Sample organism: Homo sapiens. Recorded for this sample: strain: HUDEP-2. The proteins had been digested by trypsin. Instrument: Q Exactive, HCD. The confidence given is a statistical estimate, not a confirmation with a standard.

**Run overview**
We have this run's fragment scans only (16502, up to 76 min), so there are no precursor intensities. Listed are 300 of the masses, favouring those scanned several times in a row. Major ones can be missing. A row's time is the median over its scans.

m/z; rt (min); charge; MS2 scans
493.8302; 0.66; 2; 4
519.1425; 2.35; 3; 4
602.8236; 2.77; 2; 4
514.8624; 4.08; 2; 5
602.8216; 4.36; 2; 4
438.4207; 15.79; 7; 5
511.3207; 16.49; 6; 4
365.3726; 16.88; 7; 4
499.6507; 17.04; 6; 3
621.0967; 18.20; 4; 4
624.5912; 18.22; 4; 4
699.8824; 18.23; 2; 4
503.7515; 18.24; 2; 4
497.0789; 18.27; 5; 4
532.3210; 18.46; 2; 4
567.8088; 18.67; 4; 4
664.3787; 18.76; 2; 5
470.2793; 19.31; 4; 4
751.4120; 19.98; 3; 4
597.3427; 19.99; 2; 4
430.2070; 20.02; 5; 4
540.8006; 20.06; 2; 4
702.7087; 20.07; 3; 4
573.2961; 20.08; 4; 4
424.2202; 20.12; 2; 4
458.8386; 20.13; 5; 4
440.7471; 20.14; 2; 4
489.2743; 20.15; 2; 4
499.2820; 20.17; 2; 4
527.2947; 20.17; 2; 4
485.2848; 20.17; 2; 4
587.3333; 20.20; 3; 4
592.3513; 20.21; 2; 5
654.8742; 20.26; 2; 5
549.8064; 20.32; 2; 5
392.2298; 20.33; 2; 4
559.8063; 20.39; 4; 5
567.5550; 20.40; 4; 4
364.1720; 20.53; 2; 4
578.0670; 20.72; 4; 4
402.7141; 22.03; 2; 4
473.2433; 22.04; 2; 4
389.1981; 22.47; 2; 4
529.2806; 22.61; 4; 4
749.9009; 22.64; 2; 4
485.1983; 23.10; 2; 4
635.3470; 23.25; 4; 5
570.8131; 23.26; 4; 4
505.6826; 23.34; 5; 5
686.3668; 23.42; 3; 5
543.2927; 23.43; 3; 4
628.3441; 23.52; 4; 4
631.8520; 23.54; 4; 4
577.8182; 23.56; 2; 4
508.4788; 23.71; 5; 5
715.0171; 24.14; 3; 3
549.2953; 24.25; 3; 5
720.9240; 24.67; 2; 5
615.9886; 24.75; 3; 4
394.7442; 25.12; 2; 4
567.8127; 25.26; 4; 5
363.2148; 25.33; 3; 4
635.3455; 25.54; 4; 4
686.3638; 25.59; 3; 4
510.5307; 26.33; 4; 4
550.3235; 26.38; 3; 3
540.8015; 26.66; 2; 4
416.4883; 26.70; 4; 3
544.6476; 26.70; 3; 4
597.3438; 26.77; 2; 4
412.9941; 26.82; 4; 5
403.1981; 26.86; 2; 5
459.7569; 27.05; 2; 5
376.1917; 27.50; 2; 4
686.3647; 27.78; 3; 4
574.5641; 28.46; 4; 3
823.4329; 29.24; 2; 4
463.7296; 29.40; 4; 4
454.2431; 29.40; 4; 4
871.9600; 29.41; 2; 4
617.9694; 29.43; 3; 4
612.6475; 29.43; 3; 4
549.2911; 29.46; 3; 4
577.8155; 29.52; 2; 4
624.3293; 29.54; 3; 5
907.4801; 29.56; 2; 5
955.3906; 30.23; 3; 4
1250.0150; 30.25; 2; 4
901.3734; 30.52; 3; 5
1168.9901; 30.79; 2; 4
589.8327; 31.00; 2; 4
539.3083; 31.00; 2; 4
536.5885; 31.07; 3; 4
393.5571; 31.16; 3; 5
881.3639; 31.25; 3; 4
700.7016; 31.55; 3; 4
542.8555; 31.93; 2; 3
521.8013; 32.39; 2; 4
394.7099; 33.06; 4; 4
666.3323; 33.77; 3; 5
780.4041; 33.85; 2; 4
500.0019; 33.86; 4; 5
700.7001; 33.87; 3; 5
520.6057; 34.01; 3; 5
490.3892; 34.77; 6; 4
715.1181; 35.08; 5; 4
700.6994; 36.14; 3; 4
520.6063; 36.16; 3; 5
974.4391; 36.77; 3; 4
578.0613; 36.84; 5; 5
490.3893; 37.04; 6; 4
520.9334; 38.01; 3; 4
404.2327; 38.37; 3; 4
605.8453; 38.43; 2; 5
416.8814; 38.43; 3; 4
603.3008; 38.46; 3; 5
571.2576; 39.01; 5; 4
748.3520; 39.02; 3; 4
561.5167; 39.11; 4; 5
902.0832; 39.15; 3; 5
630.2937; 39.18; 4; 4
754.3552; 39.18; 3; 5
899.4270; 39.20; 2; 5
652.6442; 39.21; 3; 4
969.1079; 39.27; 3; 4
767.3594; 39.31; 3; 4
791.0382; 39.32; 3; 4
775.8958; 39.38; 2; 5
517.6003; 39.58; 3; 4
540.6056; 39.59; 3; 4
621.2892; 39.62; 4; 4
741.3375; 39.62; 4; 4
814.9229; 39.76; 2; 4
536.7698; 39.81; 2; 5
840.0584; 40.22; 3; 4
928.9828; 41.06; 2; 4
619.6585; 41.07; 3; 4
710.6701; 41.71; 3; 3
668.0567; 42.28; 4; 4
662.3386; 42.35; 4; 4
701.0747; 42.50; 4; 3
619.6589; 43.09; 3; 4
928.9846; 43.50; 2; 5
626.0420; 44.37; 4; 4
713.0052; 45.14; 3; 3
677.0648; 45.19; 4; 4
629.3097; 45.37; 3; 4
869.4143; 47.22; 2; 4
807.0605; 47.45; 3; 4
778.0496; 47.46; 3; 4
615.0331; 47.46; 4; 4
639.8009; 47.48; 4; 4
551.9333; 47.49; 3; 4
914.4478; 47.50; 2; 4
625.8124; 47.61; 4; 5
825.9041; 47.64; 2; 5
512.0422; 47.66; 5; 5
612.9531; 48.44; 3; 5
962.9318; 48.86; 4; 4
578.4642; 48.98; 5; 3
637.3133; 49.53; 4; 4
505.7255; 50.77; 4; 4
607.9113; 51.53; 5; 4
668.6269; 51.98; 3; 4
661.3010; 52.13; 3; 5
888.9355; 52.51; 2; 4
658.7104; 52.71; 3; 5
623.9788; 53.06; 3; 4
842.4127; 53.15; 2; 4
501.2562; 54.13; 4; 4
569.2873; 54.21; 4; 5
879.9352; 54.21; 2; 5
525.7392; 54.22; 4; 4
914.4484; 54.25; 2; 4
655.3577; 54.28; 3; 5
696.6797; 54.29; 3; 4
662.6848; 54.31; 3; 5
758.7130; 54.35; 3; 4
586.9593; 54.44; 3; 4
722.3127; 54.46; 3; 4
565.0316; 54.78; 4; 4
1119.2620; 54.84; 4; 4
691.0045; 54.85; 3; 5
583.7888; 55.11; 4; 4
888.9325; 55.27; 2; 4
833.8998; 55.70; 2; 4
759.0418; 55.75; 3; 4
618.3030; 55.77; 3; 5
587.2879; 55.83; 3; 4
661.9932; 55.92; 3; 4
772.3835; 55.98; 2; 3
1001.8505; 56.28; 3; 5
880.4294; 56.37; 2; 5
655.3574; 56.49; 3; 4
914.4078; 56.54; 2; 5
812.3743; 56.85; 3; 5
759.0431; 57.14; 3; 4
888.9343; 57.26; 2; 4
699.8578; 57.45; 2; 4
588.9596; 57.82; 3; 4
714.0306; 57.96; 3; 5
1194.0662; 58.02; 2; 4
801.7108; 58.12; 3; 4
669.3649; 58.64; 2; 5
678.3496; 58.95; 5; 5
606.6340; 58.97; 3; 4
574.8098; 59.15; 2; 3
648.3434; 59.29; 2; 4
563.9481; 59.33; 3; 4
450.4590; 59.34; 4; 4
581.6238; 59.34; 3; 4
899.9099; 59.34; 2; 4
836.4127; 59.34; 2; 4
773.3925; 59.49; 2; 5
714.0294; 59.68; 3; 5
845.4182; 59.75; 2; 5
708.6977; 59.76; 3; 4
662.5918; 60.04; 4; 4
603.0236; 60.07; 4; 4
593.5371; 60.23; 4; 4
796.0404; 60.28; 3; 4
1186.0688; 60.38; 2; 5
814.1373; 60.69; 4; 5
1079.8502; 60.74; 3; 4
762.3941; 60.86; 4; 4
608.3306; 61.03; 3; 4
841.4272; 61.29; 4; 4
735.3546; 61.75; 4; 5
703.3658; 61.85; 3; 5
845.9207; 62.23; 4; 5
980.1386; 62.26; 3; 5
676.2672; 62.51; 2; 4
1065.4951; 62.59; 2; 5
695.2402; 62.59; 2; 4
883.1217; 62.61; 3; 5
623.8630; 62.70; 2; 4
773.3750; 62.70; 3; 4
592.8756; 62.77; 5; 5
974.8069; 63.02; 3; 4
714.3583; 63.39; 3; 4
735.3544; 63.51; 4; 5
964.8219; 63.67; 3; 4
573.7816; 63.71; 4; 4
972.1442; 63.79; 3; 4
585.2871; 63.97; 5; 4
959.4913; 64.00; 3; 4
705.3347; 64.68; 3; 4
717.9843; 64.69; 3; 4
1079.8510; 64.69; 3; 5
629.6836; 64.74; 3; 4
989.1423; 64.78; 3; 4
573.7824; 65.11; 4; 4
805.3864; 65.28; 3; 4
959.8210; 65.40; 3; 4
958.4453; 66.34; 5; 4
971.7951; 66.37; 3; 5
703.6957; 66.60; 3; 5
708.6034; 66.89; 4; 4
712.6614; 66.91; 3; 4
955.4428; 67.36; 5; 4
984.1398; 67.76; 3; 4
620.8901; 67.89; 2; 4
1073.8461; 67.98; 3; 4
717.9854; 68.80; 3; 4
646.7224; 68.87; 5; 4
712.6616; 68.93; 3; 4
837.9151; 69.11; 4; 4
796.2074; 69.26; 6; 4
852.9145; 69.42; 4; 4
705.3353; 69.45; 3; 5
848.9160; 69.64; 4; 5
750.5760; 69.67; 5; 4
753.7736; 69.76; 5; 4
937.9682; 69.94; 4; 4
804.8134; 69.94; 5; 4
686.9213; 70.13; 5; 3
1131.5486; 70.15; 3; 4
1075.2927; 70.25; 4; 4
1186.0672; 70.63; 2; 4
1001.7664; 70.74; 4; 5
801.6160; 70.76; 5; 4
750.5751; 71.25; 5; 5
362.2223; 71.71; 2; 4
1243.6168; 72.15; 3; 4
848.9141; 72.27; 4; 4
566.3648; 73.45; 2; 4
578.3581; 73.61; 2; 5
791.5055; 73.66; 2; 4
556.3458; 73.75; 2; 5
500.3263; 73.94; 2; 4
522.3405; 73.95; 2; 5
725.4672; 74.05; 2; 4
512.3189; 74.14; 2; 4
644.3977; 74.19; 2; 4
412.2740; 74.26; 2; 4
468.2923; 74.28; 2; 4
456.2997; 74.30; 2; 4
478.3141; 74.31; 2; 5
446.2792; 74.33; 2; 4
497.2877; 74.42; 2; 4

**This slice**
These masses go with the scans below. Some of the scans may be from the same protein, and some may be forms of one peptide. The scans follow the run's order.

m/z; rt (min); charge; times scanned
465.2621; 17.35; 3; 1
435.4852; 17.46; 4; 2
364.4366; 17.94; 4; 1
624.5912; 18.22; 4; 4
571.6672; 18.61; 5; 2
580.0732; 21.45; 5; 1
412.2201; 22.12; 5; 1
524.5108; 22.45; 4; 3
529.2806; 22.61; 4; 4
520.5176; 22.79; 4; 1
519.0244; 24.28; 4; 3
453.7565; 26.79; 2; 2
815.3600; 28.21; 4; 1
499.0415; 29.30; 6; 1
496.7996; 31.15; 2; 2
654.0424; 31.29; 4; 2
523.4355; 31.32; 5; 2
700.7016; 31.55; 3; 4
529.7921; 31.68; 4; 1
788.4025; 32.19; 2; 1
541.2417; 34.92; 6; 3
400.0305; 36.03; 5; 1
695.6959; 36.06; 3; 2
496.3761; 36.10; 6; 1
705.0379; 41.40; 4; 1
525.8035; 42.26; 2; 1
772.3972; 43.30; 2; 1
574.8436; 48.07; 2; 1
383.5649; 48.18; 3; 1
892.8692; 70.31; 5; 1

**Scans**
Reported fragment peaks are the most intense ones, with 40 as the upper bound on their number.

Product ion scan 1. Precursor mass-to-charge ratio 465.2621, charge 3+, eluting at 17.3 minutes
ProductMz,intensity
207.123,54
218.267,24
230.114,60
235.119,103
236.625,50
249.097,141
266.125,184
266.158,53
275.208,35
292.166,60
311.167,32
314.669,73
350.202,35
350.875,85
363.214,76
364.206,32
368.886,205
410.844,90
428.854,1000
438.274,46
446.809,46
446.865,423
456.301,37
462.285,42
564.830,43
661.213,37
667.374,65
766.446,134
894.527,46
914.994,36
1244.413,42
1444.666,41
Ranking:
  HQPHKVTQYKK (prob. 0.99)
Source protein: Large ribosomal subunit protein eL42 (RPL36A, P83881) (or a close relative)
Fragment assignments: b2-NH3 at 249.10 | b2 at 266.13 | y2 at 275.21 | b5++ at 314.67 | int(PHK) at 363.21 | b6++ at 364.21 | y3 at 438.27 | int(PHKV) at 462.29 | y9++ at 564.83 | y5 at 667.37 | y6 at 766.45

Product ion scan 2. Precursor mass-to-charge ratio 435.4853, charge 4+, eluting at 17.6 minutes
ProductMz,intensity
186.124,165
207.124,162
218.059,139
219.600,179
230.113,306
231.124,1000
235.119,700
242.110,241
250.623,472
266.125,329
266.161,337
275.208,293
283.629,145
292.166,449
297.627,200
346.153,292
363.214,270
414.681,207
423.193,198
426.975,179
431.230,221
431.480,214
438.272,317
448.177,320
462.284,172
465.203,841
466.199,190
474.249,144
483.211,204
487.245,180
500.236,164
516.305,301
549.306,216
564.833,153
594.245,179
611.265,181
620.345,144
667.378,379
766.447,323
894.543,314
Against scan 1, the neutral mass is about 345.15 Da heavier. The peaks in common include scan 1's y2, y3, y5, y6 and y9++. Shifted by that mass, divided by the ion's charge: that scan's b2 to 611.27 (b5 here), b5++ to 487.25 (b8++ here).
Ranking:
  C(+57.02)GKHQPHKVTQYKK (prob. 0.99)
Source protein: Large ribosomal subunit protein eL42 (RPL36A, P83881) (or a close relative)
Fragment assignments: int(GK) at 186.12 | int(PH-CO) at 207.12 | b2 at 218.06 | int(TQ) at 230.11 | int(PH) at 235.12 | b4++ at 242.11 | int(HQ) at 266.13 | int(KH) at 266.16 | y2 at 275.21 | int(YK) at 292.17 | b5-NH3++ at 297.63 | b3 at 346.15 | int(PHK) at 363.21 | b7-NH3++ at 414.68 | b7++ at 423.19 | parent-NH3++++ at 431.23 | parent-NH3++++ isotope at 431.48 | y3 at 438.27 | int(PHKV) at 462.28 | b4-H2O at 465.20 | b4 at 483.21 | b8++ at 487.25 | int(HQPH) at 500.24 | y8++ at 516.31 | y4-NH3 at 549.31 | y9++ at 564.83 | b5-NH3 at 594.25 | b5 at 611.27 | y10-NH3++ at 620.35 | y5 at 667.38 | y6 at 766.45 | y7 at 894.54

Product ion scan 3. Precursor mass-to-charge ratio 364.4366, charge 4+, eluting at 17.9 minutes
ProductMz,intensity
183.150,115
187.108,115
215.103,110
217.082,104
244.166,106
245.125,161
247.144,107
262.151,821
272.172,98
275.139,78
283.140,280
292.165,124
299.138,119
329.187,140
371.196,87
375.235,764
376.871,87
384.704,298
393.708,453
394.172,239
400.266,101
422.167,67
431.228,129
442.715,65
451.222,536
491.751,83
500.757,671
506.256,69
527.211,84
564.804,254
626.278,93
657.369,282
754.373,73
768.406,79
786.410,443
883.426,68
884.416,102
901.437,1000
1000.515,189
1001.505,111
Ranking:
  YYKVDEN(-17.03)GKISR (prob. 0.70)
Source protein: Ubiquitin-ribosomal protein eS31 fusion protein (RPS27A, P62979), if the peptide is right
Fragment assignments: int(VD-CO) at 187.11 | int(VD) at 215.10 | y2-NH3 at 245.13 | y2 at 262.15 | int(N(-17.03)GK) at 283.14 | int(YK) at 292.17 | a2 at 299.14 | y6++ at 329.19 | y3 at 375.24 | y10+++ at 376.87 | y7-H2O++ at 384.70 | y7++ at 393.71 | y11+++ at 431.23 | y8++ at 451.22 | y9-H2O++ at 491.75 | y9++ at 500.76 | y10++ at 564.80 | y6 at 657.37 | y7-H2O at 768.41 | y7 at 786.41 | y8-H2O at 883.43 | y8-NH3 at 884.42 | y8 at 901.44 | y9 at 1000.52

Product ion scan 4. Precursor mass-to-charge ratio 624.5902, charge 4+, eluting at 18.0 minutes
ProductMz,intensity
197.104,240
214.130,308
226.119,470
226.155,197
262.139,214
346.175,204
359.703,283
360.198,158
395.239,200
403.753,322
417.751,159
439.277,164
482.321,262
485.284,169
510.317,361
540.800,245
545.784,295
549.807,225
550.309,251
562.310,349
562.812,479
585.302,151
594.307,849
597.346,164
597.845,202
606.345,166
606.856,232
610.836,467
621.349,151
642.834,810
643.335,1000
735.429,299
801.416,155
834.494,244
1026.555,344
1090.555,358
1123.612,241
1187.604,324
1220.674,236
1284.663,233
Ranking:
  GRPKAPQVYTIPPPKEQM(+15.99)AKDK (prob. 0.90)
Fragment assignments: b2-NH3 at 197.10 | b2 at 214.13 | int(PQ) at 226.12 | int(PK) at 226.16 | y2 at 262.14 | b7-NH3++ at 359.70 | b8++ at 417.75 | b4 at 439.28 | a5 at 482.32 | b5 at 510.32 | b10-H2O++ at 540.80 | y9++ at 545.78 | b10++ at 549.81 | b10++ isotope at 550.31 | y10-CH4SO++ at 562.31 | y10-CH4SO++ isotope at 562.81 | y10-H2O++ at 585.30 | y10++ at 594.31 | b11-H2O++ at 597.35 | b11-H2O++ isotope at 597.85 | b11++ at 606.35 | y11-CH4SO++ at 610.84 | y11++ at 642.83 | y11++ isotope at 643.34 | b7 at 735.43 | y7-CH4SO at 801.42 | b8 at 834.49 | y9-CH4SO at 1026.56 | y9 at 1090.56 | y10-CH4SO at 1123.61 | y10 at 1187.60 | y11 at 1284.66

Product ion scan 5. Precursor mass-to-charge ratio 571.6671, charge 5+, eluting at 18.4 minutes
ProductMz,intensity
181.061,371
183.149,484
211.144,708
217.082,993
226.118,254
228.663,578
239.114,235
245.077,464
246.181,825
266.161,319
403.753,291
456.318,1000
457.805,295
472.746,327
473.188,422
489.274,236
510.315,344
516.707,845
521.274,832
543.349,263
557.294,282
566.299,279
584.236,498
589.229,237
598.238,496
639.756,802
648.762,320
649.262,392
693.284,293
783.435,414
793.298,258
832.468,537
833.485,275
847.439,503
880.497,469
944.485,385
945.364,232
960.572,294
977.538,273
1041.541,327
Ranking:
  DEYERHN(+0.98)SYTC(+57.02)EATHKTSTSPIVK (prob. 0.95)
Fragment assignments: int(PI-CO) at 183.15 | int(PI) at 211.14 | a2 at 217.08 | y4++ at 228.66 | int(TH) at 239.11 | b2 at 245.08 | y2 at 246.18 | int(HK) at 266.16 | y4 at 456.32 | b7++ at 473.19 | b8++ at 516.71 | y5 at 543.35 | b9-H2O++ at 589.23 | b9++ at 598.24 | b10-H2O++ at 639.76 | b10++ at 648.76 | b10++ isotope at 649.26 | b5 at 693.28 | b12++ at 793.30 | y8 at 832.47 | b7 at 945.36 | y9 at 960.57

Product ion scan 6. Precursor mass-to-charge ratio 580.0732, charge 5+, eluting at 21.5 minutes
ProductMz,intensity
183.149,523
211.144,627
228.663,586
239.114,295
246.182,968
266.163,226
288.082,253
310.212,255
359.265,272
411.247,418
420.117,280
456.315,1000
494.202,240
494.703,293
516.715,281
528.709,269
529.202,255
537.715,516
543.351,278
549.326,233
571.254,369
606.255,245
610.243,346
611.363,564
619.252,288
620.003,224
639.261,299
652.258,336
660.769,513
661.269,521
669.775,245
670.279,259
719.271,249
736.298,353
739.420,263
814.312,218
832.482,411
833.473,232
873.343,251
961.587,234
Relative to scan 5, the neutral mass is about 42.03 Da heavier. Shared peaks include scan 5's y2, y4, y4++, y5 and y8. Shifted by that mass, divided by the ion's charge: that scan's b7++ to 494.20, b8++ to 537.72, b9++ to 619.25, b10++ to 669.78, b12++ to 814.31.
Ranking:
  (+43.01)-DEYERHNSYTC(+57.02)EATHKTSTSPIVK (prob. 0.90)
Fragment assignments: int(PI-CO) at 183.15 | int(PI) at 211.14 | y4++ at 228.66 | int(TH) at 239.11 | y2 at 246.18 | int(HK) at 266.16 | b2 at 288.08 | int(PIV) at 310.21 | y3 at 359.27 | y4 at 456.32 | b7++ at 494.20 | b7++ isotope at 494.70 | b8-H2O++ at 528.71 | b8-NH3++ at 529.20 | b8++ at 537.72 | y5 at 543.35 | y10++ at 549.33 | b9-H2O++ at 610.24 | b9++ at 619.25 | b10-H2O++ at 660.77 | b10-NH3++ at 661.27 | b10++ at 669.78 | b10++ isotope at 670.28 | b5-NH3 at 719.27 | b5 at 736.30 | b12++ at 814.31 | y8 at 832.48 | b6 at 873.34

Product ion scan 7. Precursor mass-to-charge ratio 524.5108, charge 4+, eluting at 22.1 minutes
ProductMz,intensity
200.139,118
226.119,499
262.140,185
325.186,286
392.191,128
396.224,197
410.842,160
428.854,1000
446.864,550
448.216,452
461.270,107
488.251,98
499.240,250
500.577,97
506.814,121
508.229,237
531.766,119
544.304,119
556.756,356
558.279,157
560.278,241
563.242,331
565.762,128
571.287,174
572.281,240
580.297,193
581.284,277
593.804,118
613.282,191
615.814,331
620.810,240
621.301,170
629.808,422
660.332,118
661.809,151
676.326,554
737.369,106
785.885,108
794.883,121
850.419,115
Ranking:
  APQVYTIPPPKEQM(+15.99)AKDK, carrying a calcium ion in place of two protons (+37.947 Da) at an undetermined site (prob. 0.25)
  APQVYTIPP(+15.99)PKEQMAKDK + a calcium ion in place of two protons (+37.947 Da) (site open) (prob. 0.15)
Fragment assignments (top candidate): y2 at 262.14 | b4 at 396.22 | y4 at 461.27 | y10-CH4SO++ at 581.28 | y10++ at 613.28 | y11-CH4SO++ at 629.81 | b6 at 660.33 | y11++ at 661.81

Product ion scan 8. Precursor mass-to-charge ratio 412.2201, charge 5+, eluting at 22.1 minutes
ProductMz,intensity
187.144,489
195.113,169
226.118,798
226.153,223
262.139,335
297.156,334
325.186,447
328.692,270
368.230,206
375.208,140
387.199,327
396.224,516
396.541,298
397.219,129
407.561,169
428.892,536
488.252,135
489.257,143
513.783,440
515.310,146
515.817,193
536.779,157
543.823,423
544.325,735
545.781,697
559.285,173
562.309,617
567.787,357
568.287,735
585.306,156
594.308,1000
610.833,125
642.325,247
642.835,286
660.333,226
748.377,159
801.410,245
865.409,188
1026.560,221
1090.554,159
Against scan 4, this peptide measures about 438.27 Da lighter. The peaks in common include that scan's y2, y9, y9++, y10++ and y11++. Moved by the same mass: that scan's b7 to 297.16 (b3 here), b8 to 396.22 (b4 here).
Ranking:
  APQVYTIPPPKEQM(+15.99)AKDK (prob. 0.99)
Fragment assignments: int(PP) at 195.11 | int(PQ) at 226.12 | int(PK) at 226.15 | y2 at 262.14 | b3 at 297.16 | int(PQV) at 325.19 | a4 at 368.23 | b4 at 396.22 | y10+++ at 396.54 | y11+++ at 428.89 | y8-H2O++ at 488.25 | y9-CH4SO++ at 513.78 | y9-H2O++ at 536.78 | y9++ at 545.78 | b5 at 559.29 | y10-CH4SO++ at 562.31 | y10-H2O++ at 585.31 | y10++ at 594.31 | y11-CH4SO++ at 610.83 | b6-H2O at 642.33 | y11++ at 642.84 | b6 at 660.33 | y7-CH4SO at 801.41 | y7 at 865.41 | y9-CH4SO at 1026.56 | y9 at 1090.55

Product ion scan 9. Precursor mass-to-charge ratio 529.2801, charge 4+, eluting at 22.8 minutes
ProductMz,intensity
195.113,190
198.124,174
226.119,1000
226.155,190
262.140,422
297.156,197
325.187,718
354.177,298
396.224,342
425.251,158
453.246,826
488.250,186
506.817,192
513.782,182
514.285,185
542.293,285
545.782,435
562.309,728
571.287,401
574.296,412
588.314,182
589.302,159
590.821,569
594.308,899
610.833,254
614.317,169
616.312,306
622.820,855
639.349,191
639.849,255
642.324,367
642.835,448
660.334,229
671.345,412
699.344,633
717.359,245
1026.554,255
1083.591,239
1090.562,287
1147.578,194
Compared with scan 8, this peptide measures about 57.03 Da heavier. Recurring here: that scan's y2, y9, y9++, y10++ and y11++. Moved by the same mass: that scan's b3 to 354.18, b4 to 453.25, b5 to 616.31, b6 to 717.36.
Ranking:
  (+57.02)-APQVYTIPPPKEQM(+15.99)AKDK (prob. 0.60)
Fragment assignments: int(PP) at 195.11 | a2 at 198.12 | b2 at 226.12 | int(PK) at 226.16 | y2 at 262.14 | int(PQV) at 325.19 | b3 at 354.18 | a4 at 425.25 | b4 at 453.25 | y8-H2O++ at 488.25 | y9-CH4SO++ at 513.78 | y9-CH4SO++ isotope at 514.29 | y9++ at 545.78 | y10-CH4SO++ at 562.31 | a5 at 588.31 | int(PQVYT) at 589.30 | y10++ at 594.31 | y11-CH4SO++ at 610.83 | b5 at 616.31 | y11++ at 642.84 | b6-H2O at 699.34 | b6 at 717.36 | y9-CH4SO at 1026.55 | y9 at 1090.56

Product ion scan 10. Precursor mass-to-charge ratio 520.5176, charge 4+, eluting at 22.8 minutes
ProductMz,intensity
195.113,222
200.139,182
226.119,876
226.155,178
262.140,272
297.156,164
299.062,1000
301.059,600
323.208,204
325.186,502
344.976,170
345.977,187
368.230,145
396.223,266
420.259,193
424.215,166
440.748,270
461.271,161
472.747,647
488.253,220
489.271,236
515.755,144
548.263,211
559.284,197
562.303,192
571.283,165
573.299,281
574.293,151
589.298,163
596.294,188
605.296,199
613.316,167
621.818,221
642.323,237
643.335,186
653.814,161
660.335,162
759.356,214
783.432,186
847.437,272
Ranking:
  APQVYTIPPPKEQMAKDK with a potassium ion in place of a proton (+37.956 Da); the site is not settled (prob. 0.40)
Fragment assignments: y2 at 262.14 | b3 at 297.16 | int(PPK) at 323.21 | int(PQV) at 325.19 | a4 at 368.23 | b4 at 396.22 | int(PPPK) at 420.26 | y4 at 461.27 | int(PQVY) at 488.25 | b5 at 559.28 | int(PQVYT) at 589.30 | b6-H2O at 642.32 | y11++ at 653.81 | b6 at 660.34

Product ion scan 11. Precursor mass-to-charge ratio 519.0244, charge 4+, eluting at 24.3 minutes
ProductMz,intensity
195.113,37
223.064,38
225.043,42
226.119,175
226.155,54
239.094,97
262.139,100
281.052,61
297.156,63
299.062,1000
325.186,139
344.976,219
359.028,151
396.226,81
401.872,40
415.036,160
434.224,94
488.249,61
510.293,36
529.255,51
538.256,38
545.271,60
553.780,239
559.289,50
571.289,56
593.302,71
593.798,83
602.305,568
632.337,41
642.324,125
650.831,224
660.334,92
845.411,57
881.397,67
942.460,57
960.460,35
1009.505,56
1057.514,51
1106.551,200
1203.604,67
Relative to scan 8, the neutral mass is about 16.00 Da heavier. The peaks in common include scan 8's b3, b4, b5, b6 and y2. Moved by the same mass, divided by the ion's charge: that scan's y7 to 881.40, y9 to 1106.55, y9++ to 553.78, y10++ to 602.31, y10+++ to 401.87.
Ranking:
  APQVYTIPPPKEQM(+31.99)AKDK (prob. 0.85)
Fragment assignments: int(PP) at 195.11 | int(PQ) at 226.12 | int(PK) at 226.16 | y2 at 262.14 | b3 at 297.16 | int(PQV) at 325.19 | b4 at 396.23 | y10+++ at 401.87 | y11+++ at 434.22 | int(PQVY) at 488.25 | y9-NH3++ at 545.27 | y9++ at 553.78 | b5 at 559.29 | y10-H2O++ at 593.30 | y10-NH3++ at 593.80 | y10++ at 602.31 | a6 at 632.34 | b6-H2O at 642.32 | y11++ at 650.83 | b6 at 660.33 | y7 at 881.40 | y8 at 1009.51 | y9 at 1106.55 | y10 at 1203.60

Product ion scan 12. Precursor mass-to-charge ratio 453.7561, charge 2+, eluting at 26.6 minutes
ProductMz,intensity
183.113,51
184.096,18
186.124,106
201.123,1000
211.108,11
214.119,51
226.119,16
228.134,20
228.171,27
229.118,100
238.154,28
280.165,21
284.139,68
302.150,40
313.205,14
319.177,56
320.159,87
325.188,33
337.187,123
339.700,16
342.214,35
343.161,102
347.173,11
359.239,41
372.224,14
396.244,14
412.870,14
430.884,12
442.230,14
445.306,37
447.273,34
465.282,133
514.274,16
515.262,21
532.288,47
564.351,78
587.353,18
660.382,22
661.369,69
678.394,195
Ranking:
  DINVKW(+3.99)K (prob. 0.90)
Fragment assignments: int(NV-CO) at 186.12 | a2 at 201.12 | b2-H2O at 211.11 | int(NV) at 214.12 | int(IN) at 228.13 | int(VK) at 228.17 | b2 at 229.12 | y2-H2O at 319.18 | y2-NH3 at 320.16 | y2 at 337.19 | y5++ at 339.70 | int(NVK) at 342.21 | b3 at 343.16 | y6++ at 396.24 | b4 at 442.23 | y3-H2O at 447.27 | y3 at 465.28 | int(NVKW(+3.99)) at 532.29 | y4 at 564.35 | y5-NH3 at 661.37 | y5 at 678.39

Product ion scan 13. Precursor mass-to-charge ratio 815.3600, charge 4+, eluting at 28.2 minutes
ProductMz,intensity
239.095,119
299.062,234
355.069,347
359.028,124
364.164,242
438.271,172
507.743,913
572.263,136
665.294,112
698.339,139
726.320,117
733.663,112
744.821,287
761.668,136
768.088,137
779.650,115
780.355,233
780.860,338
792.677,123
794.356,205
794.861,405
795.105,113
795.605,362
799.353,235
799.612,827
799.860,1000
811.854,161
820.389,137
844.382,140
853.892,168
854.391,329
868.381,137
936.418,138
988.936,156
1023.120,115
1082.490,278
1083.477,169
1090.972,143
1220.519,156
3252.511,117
Ranking:
  LRREC(+57.02)PSDEC(+57.02)GAGVFM(+15.99)ASHFDRHYC(+57.02)GK (prob. 0.90)
Source protein: Ubiquitin-ribosomal protein eS31 fusion protein (RPS27A, P62979)
Fragment assignments: y3 at 364.16 | b8++ at 507.74 | b9++ at 572.26 | b5-NH3 at 698.34 | b19+++ at 726.32 | b13++ at 744.82 | b14++ at 794.36 | y6 at 820.39 | y8 at 1082.49

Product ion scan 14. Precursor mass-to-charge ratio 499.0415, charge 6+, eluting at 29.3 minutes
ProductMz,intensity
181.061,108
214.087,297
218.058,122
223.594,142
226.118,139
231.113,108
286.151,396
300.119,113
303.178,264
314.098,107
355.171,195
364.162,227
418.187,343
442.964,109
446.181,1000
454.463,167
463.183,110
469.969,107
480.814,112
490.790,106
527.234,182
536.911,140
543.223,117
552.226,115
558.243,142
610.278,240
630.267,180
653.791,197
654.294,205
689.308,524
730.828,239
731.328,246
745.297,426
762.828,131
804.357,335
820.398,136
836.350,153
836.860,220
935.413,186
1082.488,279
Against scan 13, this peptide measures about 269.21 Da lighter. Shared peaks include that scan's y3, y6 and y8.
Ranking:
  REC(+57.02)PSDEC(+57.02)GAGVFM(+15.99)ASHFDRHYC(+57.02)GK (prob. 0.99)
Source protein: Ubiquitin-ribosomal protein eS31 fusion protein (RPS27A, P62979)
Fragment assignments: int(C(+57.02)G) at 218.06 | b3++ at 223.59 | b2 at 286.15 | int(PSD) at 300.12 | y3 at 364.16 | a3 at 418.19 | b3 at 446.18 | y4 at 527.23 | y9++ at 610.28 | b5 at 630.27 | y10++ at 653.79 | y10++ isotope at 654.29 | y11++ at 689.31 | y12-CH4SO++ at 730.83 | y12-CH4SO++ isotope at 731.33 | b6 at 745.30 | y12++ at 762.83 | y6 at 820.40 | y13++ at 836.35 | y7 at 935.41 | y8 at 1082.49

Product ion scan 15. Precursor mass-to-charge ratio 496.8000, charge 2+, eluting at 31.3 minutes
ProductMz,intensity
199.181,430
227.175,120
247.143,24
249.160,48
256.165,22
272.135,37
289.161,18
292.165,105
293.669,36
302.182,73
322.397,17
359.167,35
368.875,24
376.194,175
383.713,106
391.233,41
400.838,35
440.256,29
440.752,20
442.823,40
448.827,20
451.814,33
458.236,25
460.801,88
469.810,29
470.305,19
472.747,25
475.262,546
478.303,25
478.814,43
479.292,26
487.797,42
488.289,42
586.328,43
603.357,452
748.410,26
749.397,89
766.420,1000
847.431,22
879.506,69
Ranking:
  LIYKVSNR (prob. 0.99)
Fragment assignments: a2 at 199.18 | b2 at 227.18 | y2-NH3 at 272.14 | y2 at 289.16 | int(YK) at 292.17 | y5-NH3++ at 293.67 | y5++ at 302.18 | y3-NH3 at 359.17 | y3 at 376.19 | y6++ at 383.71 | int(YKV) at 391.23 | y7++ at 440.26 | y4-NH3 at 458.24 | y4 at 475.26 | parent-H2O++ at 487.80 | parent-NH3++ at 488.29 | y5-NH3 at 586.33 | y5 at 603.36 | y6-H2O at 748.41 | y6-NH3 at 749.40 | y6 at 766.42 | y7 at 879.51

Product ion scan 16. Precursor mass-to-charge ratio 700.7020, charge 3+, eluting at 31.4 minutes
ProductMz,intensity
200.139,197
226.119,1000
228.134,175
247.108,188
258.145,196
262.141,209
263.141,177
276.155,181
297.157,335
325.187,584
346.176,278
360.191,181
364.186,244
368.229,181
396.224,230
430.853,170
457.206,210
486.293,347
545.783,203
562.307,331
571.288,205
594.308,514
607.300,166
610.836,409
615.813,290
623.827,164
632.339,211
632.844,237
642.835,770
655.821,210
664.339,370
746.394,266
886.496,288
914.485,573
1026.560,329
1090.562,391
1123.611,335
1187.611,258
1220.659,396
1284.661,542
Ranking: not identified

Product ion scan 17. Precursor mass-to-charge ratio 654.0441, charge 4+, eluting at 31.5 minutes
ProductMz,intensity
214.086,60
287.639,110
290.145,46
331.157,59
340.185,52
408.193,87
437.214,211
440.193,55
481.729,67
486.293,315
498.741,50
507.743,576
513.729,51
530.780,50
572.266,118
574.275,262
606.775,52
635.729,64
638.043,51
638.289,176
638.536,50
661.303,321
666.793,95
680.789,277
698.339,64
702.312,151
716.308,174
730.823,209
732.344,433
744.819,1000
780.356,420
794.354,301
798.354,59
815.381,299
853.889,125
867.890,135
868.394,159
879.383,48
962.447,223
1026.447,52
Compared with scan 13, this peptide measures about 645.26 Da lighter. The peaks in common include that scan's b8++, b9++, b13++ and b14++.
Ranking:
  LRREC(+57.02)PSDEC(+57.02)GAGVFM(+15.99)ASHFDR (prob. 0.99)
Source protein: Ubiquitin-ribosomal protein eS31 fusion protein (RPS27A, P62979)
Fragment assignments: y4++ at 287.64 | y2 at 290.15 | y5++ at 331.16 | y7-CH4SO++ at 408.19 | y3 at 437.21 | y7++ at 440.19 | y8-CH4SO++ at 481.73 | b8-H2O++ at 498.74 | b8++ at 507.74 | y8++ at 513.73 | b9++ at 572.27 | y4 at 574.28 | parent-CH4SO++++ at 638.04 | y5 at 661.30 | b11++ at 680.79 | b5-NH3 at 698.34 | b12++ at 716.31 | y6 at 732.34 | b13++ at 744.82 | b14++ at 794.35 | y7-CH4SO at 815.38 | b15++ at 867.89 | b15++ isotope at 868.39 | y7 at 879.38 | y8-CH4SO at 962.45 | y8 at 1026.45

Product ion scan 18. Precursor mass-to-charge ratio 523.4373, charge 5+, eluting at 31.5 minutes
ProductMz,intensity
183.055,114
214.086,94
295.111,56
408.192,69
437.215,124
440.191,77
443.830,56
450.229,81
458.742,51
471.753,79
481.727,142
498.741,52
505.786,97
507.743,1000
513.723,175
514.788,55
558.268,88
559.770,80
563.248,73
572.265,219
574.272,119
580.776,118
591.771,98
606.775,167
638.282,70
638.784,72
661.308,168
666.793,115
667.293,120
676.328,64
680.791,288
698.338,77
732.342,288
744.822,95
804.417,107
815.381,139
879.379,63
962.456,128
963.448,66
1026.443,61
Same neutral mass as scan 17, in a different charge state and at about the same time. The peaks in common include scan 17's y3, y4, y5, y6, y7, y7++, y8 and y8++.
Ranking:
  LRREC(+57.02)PSDEC(+57.02)GAGVFM(+15.99)ASHFDR (prob. 0.99)
Source protein: Ubiquitin-ribosomal protein eS31 fusion protein (RPS27A, P62979)
Fragment assignments: int(FM(+15.99)) at 295.11 | y7-CH4SO++ at 408.19 | y3 at 437.22 | y7++ at 440.19 | b7++ at 450.23 | y8-CH4SO++ at 481.73 | b8-H2O++ at 498.74 | b8++ at 507.74 | y8++ at 513.72 | y10-CH4SO++ at 559.77 | b9++ at 572.27 | y4 at 574.27 | y10++ at 591.77 | y5 at 661.31 | b11++ at 680.79 | b5-NH3 at 698.34 | y6 at 732.34 | b13++ at 744.82 | y7-CH4SO at 815.38 | y7 at 879.38 | y8 at 1026.44

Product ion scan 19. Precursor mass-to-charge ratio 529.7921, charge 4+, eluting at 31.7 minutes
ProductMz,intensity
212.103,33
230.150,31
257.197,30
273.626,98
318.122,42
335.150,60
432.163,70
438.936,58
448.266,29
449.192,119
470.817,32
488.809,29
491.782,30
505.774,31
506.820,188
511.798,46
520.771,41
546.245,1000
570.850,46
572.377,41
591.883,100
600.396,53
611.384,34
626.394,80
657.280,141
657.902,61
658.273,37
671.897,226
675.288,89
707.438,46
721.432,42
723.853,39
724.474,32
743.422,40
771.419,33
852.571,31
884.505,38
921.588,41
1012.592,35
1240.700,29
Ranking:
  TTKKIVLRLEC(+57.02)VEPNC(+57.02)R (prob. 0.99)
Source protein: Large ribosomal subunit protein eL42 (RPL36A, P83881) (or a close relative)
Fragment assignments: int(PN) at 212.10 | b4++ at 230.15 | int(KK) at 257.20 | y4++ at 273.63 | y2-NH3 at 318.12 | y2 at 335.15 | y3-NH3 at 432.16 | b11+++ at 448.27 | y3 at 449.19 | b8++ at 470.82 | y4 at 546.25 | b5 at 572.38 | b10++ at 591.88 | y5-H2O at 657.28 | b11++ at 671.90 | y5 at 675.29 | b12++ at 721.43

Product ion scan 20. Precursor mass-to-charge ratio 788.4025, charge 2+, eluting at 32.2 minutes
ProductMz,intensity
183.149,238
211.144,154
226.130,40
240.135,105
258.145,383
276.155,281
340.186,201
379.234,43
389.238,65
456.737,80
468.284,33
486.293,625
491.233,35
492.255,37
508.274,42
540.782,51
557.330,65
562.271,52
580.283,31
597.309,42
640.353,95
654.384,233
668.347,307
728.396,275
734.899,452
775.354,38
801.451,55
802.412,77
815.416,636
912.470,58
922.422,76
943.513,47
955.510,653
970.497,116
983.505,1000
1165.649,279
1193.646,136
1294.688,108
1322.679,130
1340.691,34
Ranking:
  C(+57.02)K(+58.01)VNSGAFPAPIEK (prob. 0.40)
Fragment assignments: y2-H2O at 258.15 | y2 at 276.16 | int(PIE) at 340.19 | int(PAPI) at 379.23 | y3 at 389.24 | y4-H2O at 468.28 | y4 at 486.29 | int(PAPIE) at 508.27 | y5 at 557.33 | y6 at 654.38 | y7 at 801.45

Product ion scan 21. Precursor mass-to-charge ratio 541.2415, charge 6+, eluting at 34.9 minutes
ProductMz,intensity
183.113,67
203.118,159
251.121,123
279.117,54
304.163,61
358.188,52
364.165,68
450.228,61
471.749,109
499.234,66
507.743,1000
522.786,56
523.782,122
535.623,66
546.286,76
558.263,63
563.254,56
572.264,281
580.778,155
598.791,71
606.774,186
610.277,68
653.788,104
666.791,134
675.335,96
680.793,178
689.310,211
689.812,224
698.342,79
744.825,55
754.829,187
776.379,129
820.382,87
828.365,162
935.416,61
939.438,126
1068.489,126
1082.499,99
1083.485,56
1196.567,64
Against scan 13, the neutral mass is about 16.01 Da lighter. Shared peaks include that scan's b8++, b9++, b13++, y3 and y6.
Ranking:
  LRREC(+57.02)PSDEC(+57.02)GAGVFMASHFDRHYC(+57.02)GK (prob. 0.99)
Source protein: Ubiquitin-ribosomal protein eS31 fusion protein (RPS27A, P62979)
Fragment assignments: int(FM-CO) at 251.12 | int(FM) at 279.12 | int(GVF) at 304.16 | b5++ at 358.19 | y3 at 364.17 | b7++ at 450.23 | b8-NH3++ at 499.23 | b8++ at 507.74 | b9-H2O++ at 563.25 | b9++ at 572.26 | y9++ at 610.28 | y10++ at 653.79 | b11++ at 680.79 | y11++ at 689.31 | y11++ isotope at 689.81 | b5-NH3 at 698.34 | b13++ at 744.83 | y12++ at 754.83 | y6 at 820.38 | y13++ at 828.37 | y7 at 935.42

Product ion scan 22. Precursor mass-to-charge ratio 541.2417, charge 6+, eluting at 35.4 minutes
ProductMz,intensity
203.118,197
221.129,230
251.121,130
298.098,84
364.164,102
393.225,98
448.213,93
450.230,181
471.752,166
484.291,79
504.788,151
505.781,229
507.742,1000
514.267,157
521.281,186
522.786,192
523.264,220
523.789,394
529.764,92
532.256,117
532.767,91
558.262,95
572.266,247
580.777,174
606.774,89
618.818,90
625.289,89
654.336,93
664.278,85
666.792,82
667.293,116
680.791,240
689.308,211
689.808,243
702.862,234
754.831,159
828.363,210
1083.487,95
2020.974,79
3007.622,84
The same precursor as scan 21 and at about the same time. Shared peaks include scan 21's b7++, b8++, b9++, b11++, y3, y11++, y12++ and y13++.
Ranking:
  LRREC(+57.02)PSDEC(+57.02)GAGVFMASHFDRHYC(+57.02)GK (prob. 0.90)
Source protein: Ubiquitin-ribosomal protein eS31 fusion protein (RPS27A, P62979)
Fragment assignments: y3 at 364.16 | b7++ at 450.23 | b8++ at 507.74 | b9++ at 572.27 | y5 at 664.28 | b11++ at 680.79 | y11++ at 689.31 | y11++ isotope at 689.81 | y12++ at 754.83 | y13++ at 828.36

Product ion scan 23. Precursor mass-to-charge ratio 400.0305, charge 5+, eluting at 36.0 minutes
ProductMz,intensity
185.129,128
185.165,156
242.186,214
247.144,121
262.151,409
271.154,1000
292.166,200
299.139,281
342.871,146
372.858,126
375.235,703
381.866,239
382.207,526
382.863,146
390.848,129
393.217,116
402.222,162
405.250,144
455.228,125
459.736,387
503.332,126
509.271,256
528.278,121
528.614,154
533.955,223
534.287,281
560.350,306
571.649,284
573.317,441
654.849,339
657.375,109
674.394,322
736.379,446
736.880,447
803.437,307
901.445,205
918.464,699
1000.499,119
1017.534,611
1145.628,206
Ranking:
  LAVLKYYKVDENGKISR (prob. 0.99)
Source protein: Ubiquitin-ribosomal protein eS31 fusion protein (RPS27A, P62979)
Fragment assignments: b2 at 185.13 | int(LK) at 242.19 | y2 at 262.15 | int(KY) at 292.17 | y3 at 375.24 | y7-H2O++ at 393.22 | y7++ at 402.22 | int(LKY) at 405.25 | int(KYY) at 455.23 | y8++ at 459.74 | y4 at 503.33 | y9++ at 509.27 | y13+++ at 533.96 | y13+++ isotope at 534.29 | y5 at 560.35 | y14+++ at 571.65 | y10++ at 573.32 | y11++ at 654.85 | y6 at 674.39 | y12++ at 736.38 | y12++ isotope at 736.88 | y7 at 803.44 | y8-NH3 at 901.45 | y8 at 918.46 | y9-NH3 at 1000.50 | y9 at 1017.53 | y10 at 1145.63

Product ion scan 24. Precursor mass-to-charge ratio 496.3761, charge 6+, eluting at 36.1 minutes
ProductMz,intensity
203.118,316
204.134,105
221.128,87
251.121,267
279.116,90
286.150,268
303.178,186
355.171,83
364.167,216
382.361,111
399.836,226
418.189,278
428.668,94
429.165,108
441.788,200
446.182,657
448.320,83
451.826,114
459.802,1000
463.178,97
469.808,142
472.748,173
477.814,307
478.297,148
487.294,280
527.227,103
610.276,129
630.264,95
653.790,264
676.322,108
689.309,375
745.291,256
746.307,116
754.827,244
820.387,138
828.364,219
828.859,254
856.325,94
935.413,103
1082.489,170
Compared with scan 14, this peptide measures about 15.99 Da lighter. Recurring here: that scan's y3, y4, y6, y7, y8, y9++, y10++ and y11++. Shifted by that mass, divided by the ion's charge: scan 14's y12++ to 754.83, y13++ to 828.36.
Ranking:
  REC(+57.02)PSDEC(+57.02)GAGVFMASHFDRHYC(+57.02)GK (prob. 0.99)
Source protein: Ubiquitin-ribosomal protein eS31 fusion protein (RPS27A, P62979)
Fragment assignments: y2 at 204.13 | int(FM-CO) at 251.12 | int(FM) at 279.12 | b2 at 286.15 | y3 at 364.17 | a3 at 418.19 | b7-H2O++ at 428.67 | b3 at 446.18 | y4 at 527.23 | y9++ at 610.28 | b5 at 630.26 | y10++ at 653.79 | y11++ at 689.31 | b6 at 745.29 | y12++ at 754.83 | y6 at 820.39 | y13++ at 828.36 | y13++ isotope at 828.86 | b7-H2O at 856.33 | y7 at 935.41 | y8 at 1082.49

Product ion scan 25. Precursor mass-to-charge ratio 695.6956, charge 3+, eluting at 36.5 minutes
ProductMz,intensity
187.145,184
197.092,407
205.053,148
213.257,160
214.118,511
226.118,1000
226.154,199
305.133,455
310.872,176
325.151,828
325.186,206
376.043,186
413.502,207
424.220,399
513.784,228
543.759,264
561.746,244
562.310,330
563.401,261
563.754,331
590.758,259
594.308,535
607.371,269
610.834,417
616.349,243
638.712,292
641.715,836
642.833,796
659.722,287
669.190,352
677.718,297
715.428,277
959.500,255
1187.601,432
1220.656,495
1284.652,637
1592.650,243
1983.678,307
Ranking:
  (+27.99)-APQVYTIPPPKEQM(+15.99)AKDK (prob. 0.35)
Fragment assignments: b2 at 197.09 | b3 at 325.15 | int(PQV) at 325.19 | b4 at 424.22 | y10-CH4SO++ at 562.31 | y10++ at 594.31 | b11++ at 610.83 | y11++ at 642.83 | y10 at 1187.60 | b11 at 1220.66 | y11 at 1284.65

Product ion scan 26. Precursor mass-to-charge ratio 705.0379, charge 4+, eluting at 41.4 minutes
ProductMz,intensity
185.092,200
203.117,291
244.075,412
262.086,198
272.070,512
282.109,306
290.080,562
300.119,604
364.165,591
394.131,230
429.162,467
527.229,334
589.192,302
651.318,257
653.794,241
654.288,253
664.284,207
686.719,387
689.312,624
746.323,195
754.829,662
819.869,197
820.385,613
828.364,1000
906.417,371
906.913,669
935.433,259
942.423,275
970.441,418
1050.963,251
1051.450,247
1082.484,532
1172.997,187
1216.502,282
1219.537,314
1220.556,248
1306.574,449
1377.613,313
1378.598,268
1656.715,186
Compared with scan 24, the neutral mass is about 156.09 Da lighter. Recurring here: scan 24's y3, y4, y6, y8, y10++, y11++, y12++ and y13++. Shifted by that mass: that scan's b6 to 589.19 (b5 here).
Ranking:
  EC(+57.02)PSDEC(+57.02)GAGVFMASHFDRHYC(+57.02)GK (prob. 0.99)
Source protein: Ubiquitin-ribosomal protein eS31 fusion protein (RPS27A, P62979)
Fragment assignments: int(PS) at 185.09 | a2 at 262.09 | b2-H2O at 272.07 | int(PSD-H2O) at 282.11 | b2 at 290.08 | int(PSD) at 300.12 | y3 at 364.17 | int(PSDE) at 429.16 | y4 at 527.23 | b5 at 589.19 | y10++ at 653.79 | y5 at 664.28 | y11++ at 689.31 | y12-NH3++ at 746.32 | y12++ at 754.83 | y6 at 820.39 | y13++ at 828.36 | y15++ at 906.42 | y15++ isotope at 906.91 | y17++ at 970.44 | y8 at 1082.48 | y9 at 1219.54 | y10 at 1306.57 | y11 at 1377.61

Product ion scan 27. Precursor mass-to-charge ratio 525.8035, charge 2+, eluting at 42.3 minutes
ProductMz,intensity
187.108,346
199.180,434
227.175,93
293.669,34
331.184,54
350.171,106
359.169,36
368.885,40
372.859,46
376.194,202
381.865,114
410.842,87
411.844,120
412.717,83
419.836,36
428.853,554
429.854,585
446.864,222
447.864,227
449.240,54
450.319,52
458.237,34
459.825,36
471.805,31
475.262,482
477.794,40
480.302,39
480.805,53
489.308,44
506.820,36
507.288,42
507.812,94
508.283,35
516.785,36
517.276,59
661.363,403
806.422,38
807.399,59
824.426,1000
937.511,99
Against scan 15, the neutral mass is about 58.01 Da heavier. Recurring here: that scan's b2, y3 and y4. Moved by the same mass, divided by the ion's charge: scan 15's y5 to 661.36, y5++ to 331.18, y6 to 824.43, y6++ to 412.72, y7 to 937.51.
Ranking:
  LIYK(+58.01)VSNR (prob. 0.75)
Fragment assignments: int(VS) at 187.11 | a2 at 199.18 | b2 at 227.18 | y5++ at 331.18 | int(YK(+58.01)) at 350.17 | y3-NH3 at 359.17 | y3 at 376.19 | y6++ at 412.72 | int(YK(+58.01)V) at 449.24 | y4-NH3 at 458.24 | y4 at 475.26 | y5 at 661.36 | y6-H2O at 806.42 | y6-NH3 at 807.40 | y6 at 824.43 | y7 at 937.51

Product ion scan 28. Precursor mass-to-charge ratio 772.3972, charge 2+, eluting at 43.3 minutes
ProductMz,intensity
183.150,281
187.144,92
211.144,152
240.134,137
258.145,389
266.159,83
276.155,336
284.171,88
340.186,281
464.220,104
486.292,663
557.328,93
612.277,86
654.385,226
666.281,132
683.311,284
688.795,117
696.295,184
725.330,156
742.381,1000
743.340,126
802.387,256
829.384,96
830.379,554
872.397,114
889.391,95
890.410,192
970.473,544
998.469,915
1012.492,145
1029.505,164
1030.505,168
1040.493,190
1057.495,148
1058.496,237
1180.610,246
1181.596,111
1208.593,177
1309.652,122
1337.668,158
Ranking:
  (+26.02)-C(+57.02)KVNSGAFPAPIEK (prob. 0.25)
Fragment assignments: y2-H2O at 258.15 | y2 at 276.16 | int(PIE) at 340.19 | y4 at 486.29 | y5 at 557.33 | y6 at 654.39 | b7-H2O at 725.33 | b7 at 743.34 | b8-H2O at 872.40 | b8 at 890.41 | a10 at 1030.51 | b10-H2O at 1040.49 | b10 at 1058.50

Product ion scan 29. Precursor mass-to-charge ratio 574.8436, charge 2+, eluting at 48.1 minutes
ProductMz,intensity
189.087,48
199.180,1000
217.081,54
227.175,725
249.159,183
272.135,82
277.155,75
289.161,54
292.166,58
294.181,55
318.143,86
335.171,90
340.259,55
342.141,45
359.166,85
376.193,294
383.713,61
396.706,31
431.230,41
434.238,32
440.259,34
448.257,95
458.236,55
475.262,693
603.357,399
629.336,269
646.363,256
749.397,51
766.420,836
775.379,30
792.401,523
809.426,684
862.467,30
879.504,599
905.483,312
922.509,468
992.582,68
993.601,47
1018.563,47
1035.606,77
Relative to scan 15, the neutral mass is about 156.09 Da heavier. The peaks in common include scan 15's y2, y3, y4, y5, y6, y6++, y7 and y7++.
Ranking:
  RLIYKVSNR (prob. 0.90)
Source protein: Immunoglobulin kappa variable 2-30 (IGKV2-30, P06310)
Fragment assignments: y2-NH3 at 272.14 | y2 at 289.16 | y3-NH3 at 359.17 | y3 at 376.19 | y6++ at 383.71 | y7++ at 440.26 | y4-NH3 at 458.24 | y4 at 475.26 | y5 at 603.36 | y6-NH3 at 749.40 | y6 at 766.42 | y7 at 879.50 | y8 at 992.58

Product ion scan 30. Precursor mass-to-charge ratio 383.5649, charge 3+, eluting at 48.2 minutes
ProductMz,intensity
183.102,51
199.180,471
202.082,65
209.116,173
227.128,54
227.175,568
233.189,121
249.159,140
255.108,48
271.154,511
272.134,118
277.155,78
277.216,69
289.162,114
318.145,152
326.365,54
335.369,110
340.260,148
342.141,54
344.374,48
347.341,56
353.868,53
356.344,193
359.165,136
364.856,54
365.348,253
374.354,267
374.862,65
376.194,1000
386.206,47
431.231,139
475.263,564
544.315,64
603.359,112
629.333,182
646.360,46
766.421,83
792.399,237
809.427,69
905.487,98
The same neutral mass as scan 29, in a different charge state and at about the same time. Shared peaks include scan 29's y2, y3, y4, y5 and y6.
Ranking:
  RLIYKVSNR (prob. 0.90)
Source protein: Immunoglobulin kappa variable 2-30 (IGKV2-30, P06310)
Fragment assignments: y2-NH3 at 272.13 | y2 at 289.16 | y3-NH3 at 359.17 | y3 at 376.19 | y4 at 475.26 | y5 at 603.36 | y6 at 766.42

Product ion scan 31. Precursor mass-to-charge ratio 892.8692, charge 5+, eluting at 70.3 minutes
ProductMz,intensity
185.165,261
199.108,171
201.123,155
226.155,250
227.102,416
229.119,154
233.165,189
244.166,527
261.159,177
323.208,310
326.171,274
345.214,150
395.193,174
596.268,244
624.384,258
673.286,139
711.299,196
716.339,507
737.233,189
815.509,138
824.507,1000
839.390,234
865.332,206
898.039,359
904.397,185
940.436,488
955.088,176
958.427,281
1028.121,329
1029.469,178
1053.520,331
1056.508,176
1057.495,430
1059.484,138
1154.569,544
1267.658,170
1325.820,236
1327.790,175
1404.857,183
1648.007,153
Ranking:
  IVPRDC(+47.98)GC(+57.02)KPC(+57.02)IC(+57.02)TVPEVSSVFIFPPKPKDVLTITLTPK (prob. 0.30)
Fragment assignments: a2 at 185.17 | y2-H2O at 226.16 | y2 at 244.17 | int(PPK) at 323.21 | int(VPE) at 326.17 | y3 at 345.21 | int(PRDC(+47.98)GC(+57.02)) at 737.23 | y15-H2O++ at 815.51 | y15++ at 824.51 | y16++ at 898.04 | b15++ at 904.40 | y18++ at 1028.12 | b9-H2O at 1059.48 | y12 at 1325.82 | y15 at 1648.01

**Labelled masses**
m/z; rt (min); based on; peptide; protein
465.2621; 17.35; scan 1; HQPHKVTQYKK; RPL36A (or a close relative)
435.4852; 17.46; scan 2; C(+57.02)GKHQPHKVTQYKK; RPL36A (or a close relative)
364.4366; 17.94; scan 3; YYKVDEN(-17.03)GKISR (uncertain); RPS27A, if the peptide is right
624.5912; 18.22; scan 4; GRPKAPQVYTIPPPKEQM(+15.99)AKDK; -
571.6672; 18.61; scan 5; DEYERHN(+0.98)SYTC(+57.02)EATHKTSTSPIVK; -
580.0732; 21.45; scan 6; (+43.01)-DEYERHNSYTC(+57.02)EATHKTSTSPIVK; -
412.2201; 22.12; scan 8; APQVYTIPPPKEQM(+15.99)AKDK; -
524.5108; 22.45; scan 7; APQVYTIPPPKEQM(+15.99)AKDK + a calcium ion in place of two protons (+37.947 Da) (site open) (only a guess); -
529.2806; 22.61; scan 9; (+57.02)-APQVYTIPPPKEQM(+15.99)AKDK (uncertain); -
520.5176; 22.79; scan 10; APQVYTIPPPKEQMAKDK, carrying a potassium ion in place of a proton (+37.956 Da) at an undetermined site (only a guess); -
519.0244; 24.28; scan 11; APQVYTIPPPKEQM(+31.99)AKDK; -
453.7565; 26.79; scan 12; DINVKW(+3.99)K; -
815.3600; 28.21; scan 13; LRREC(+57.02)PSDEC(+57.02)GAGVFM(+15.99)ASHFDRHYC(+57.02)GK; RPS27A
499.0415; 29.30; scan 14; REC(+57.02)PSDEC(+57.02)GAGVFM(+15.99)ASHFDRHYC(+57.02)GK; RPS27A
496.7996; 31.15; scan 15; LIYKVSNR; -
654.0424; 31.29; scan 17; LRREC(+57.02)PSDEC(+57.02)GAGVFM(+15.99)ASHFDR; RPS27A
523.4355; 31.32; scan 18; LRREC(+57.02)PSDEC(+57.02)GAGVFM(+15.99)ASHFDR; RPS27A
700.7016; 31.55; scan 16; not assigned; -
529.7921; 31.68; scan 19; TTKKIVLRLEC(+57.02)VEPNC(+57.02)R; RPL36A (or a close relative)
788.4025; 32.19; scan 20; C(+57.02)K(+58.01)VNSGAFPAPIEK (only a guess); -
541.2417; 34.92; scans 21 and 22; LRREC(+57.02)PSDEC(+57.02)GAGVFMASHFDRHYC(+57.02)GK; RPS27A
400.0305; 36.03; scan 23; LAVLKYYKVDENGKISR; RPS27A
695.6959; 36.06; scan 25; (+27.99)-APQVYTIPPPKEQM(+15.99)AKDK (only a guess); -
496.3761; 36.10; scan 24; REC(+57.02)PSDEC(+57.02)GAGVFMASHFDRHYC(+57.02)GK; RPS27A
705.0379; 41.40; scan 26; EC(+57.02)PSDEC(+57.02)GAGVFMASHFDRHYC(+57.02)GK; RPS27A
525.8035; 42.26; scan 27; LIYK(+58.01)VSNR (uncertain); -
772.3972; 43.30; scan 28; (+26.02)-C(+57.02)KVNSGAFPAPIEK (only a guess); -
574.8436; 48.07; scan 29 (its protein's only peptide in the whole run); RLIYKVSNR; IGKV2-30 (rests on one peptide)
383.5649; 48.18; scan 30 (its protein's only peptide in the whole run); RLIYKVSNR; IGKV2-30 (rests on one peptide)
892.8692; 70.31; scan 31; IVPRDC(+47.98)GC(+57.02)KPC(+57.02)IC(+57.02)TVPEVSSVFIFPPKPKDVLTITLTPK (only a guess); -

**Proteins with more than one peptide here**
- Scans 1, 2 and 19: 3 peptides of Large ribosomal subunit protein eL42 (RPL36A, P83881). These scans cover residues 15-28 and 62-78 of its 106 residues. Each could also come from a close relative.
- Scans 13, 14, 17, 18, 21, 22, 23, 24 and 26: 5 peptides of Ubiquitin-ribosomal protein eS31 fusion protein (RPS27A, P62979). These scans cover residues 100-143 of its 156 residues. Scan 3 may belong here too.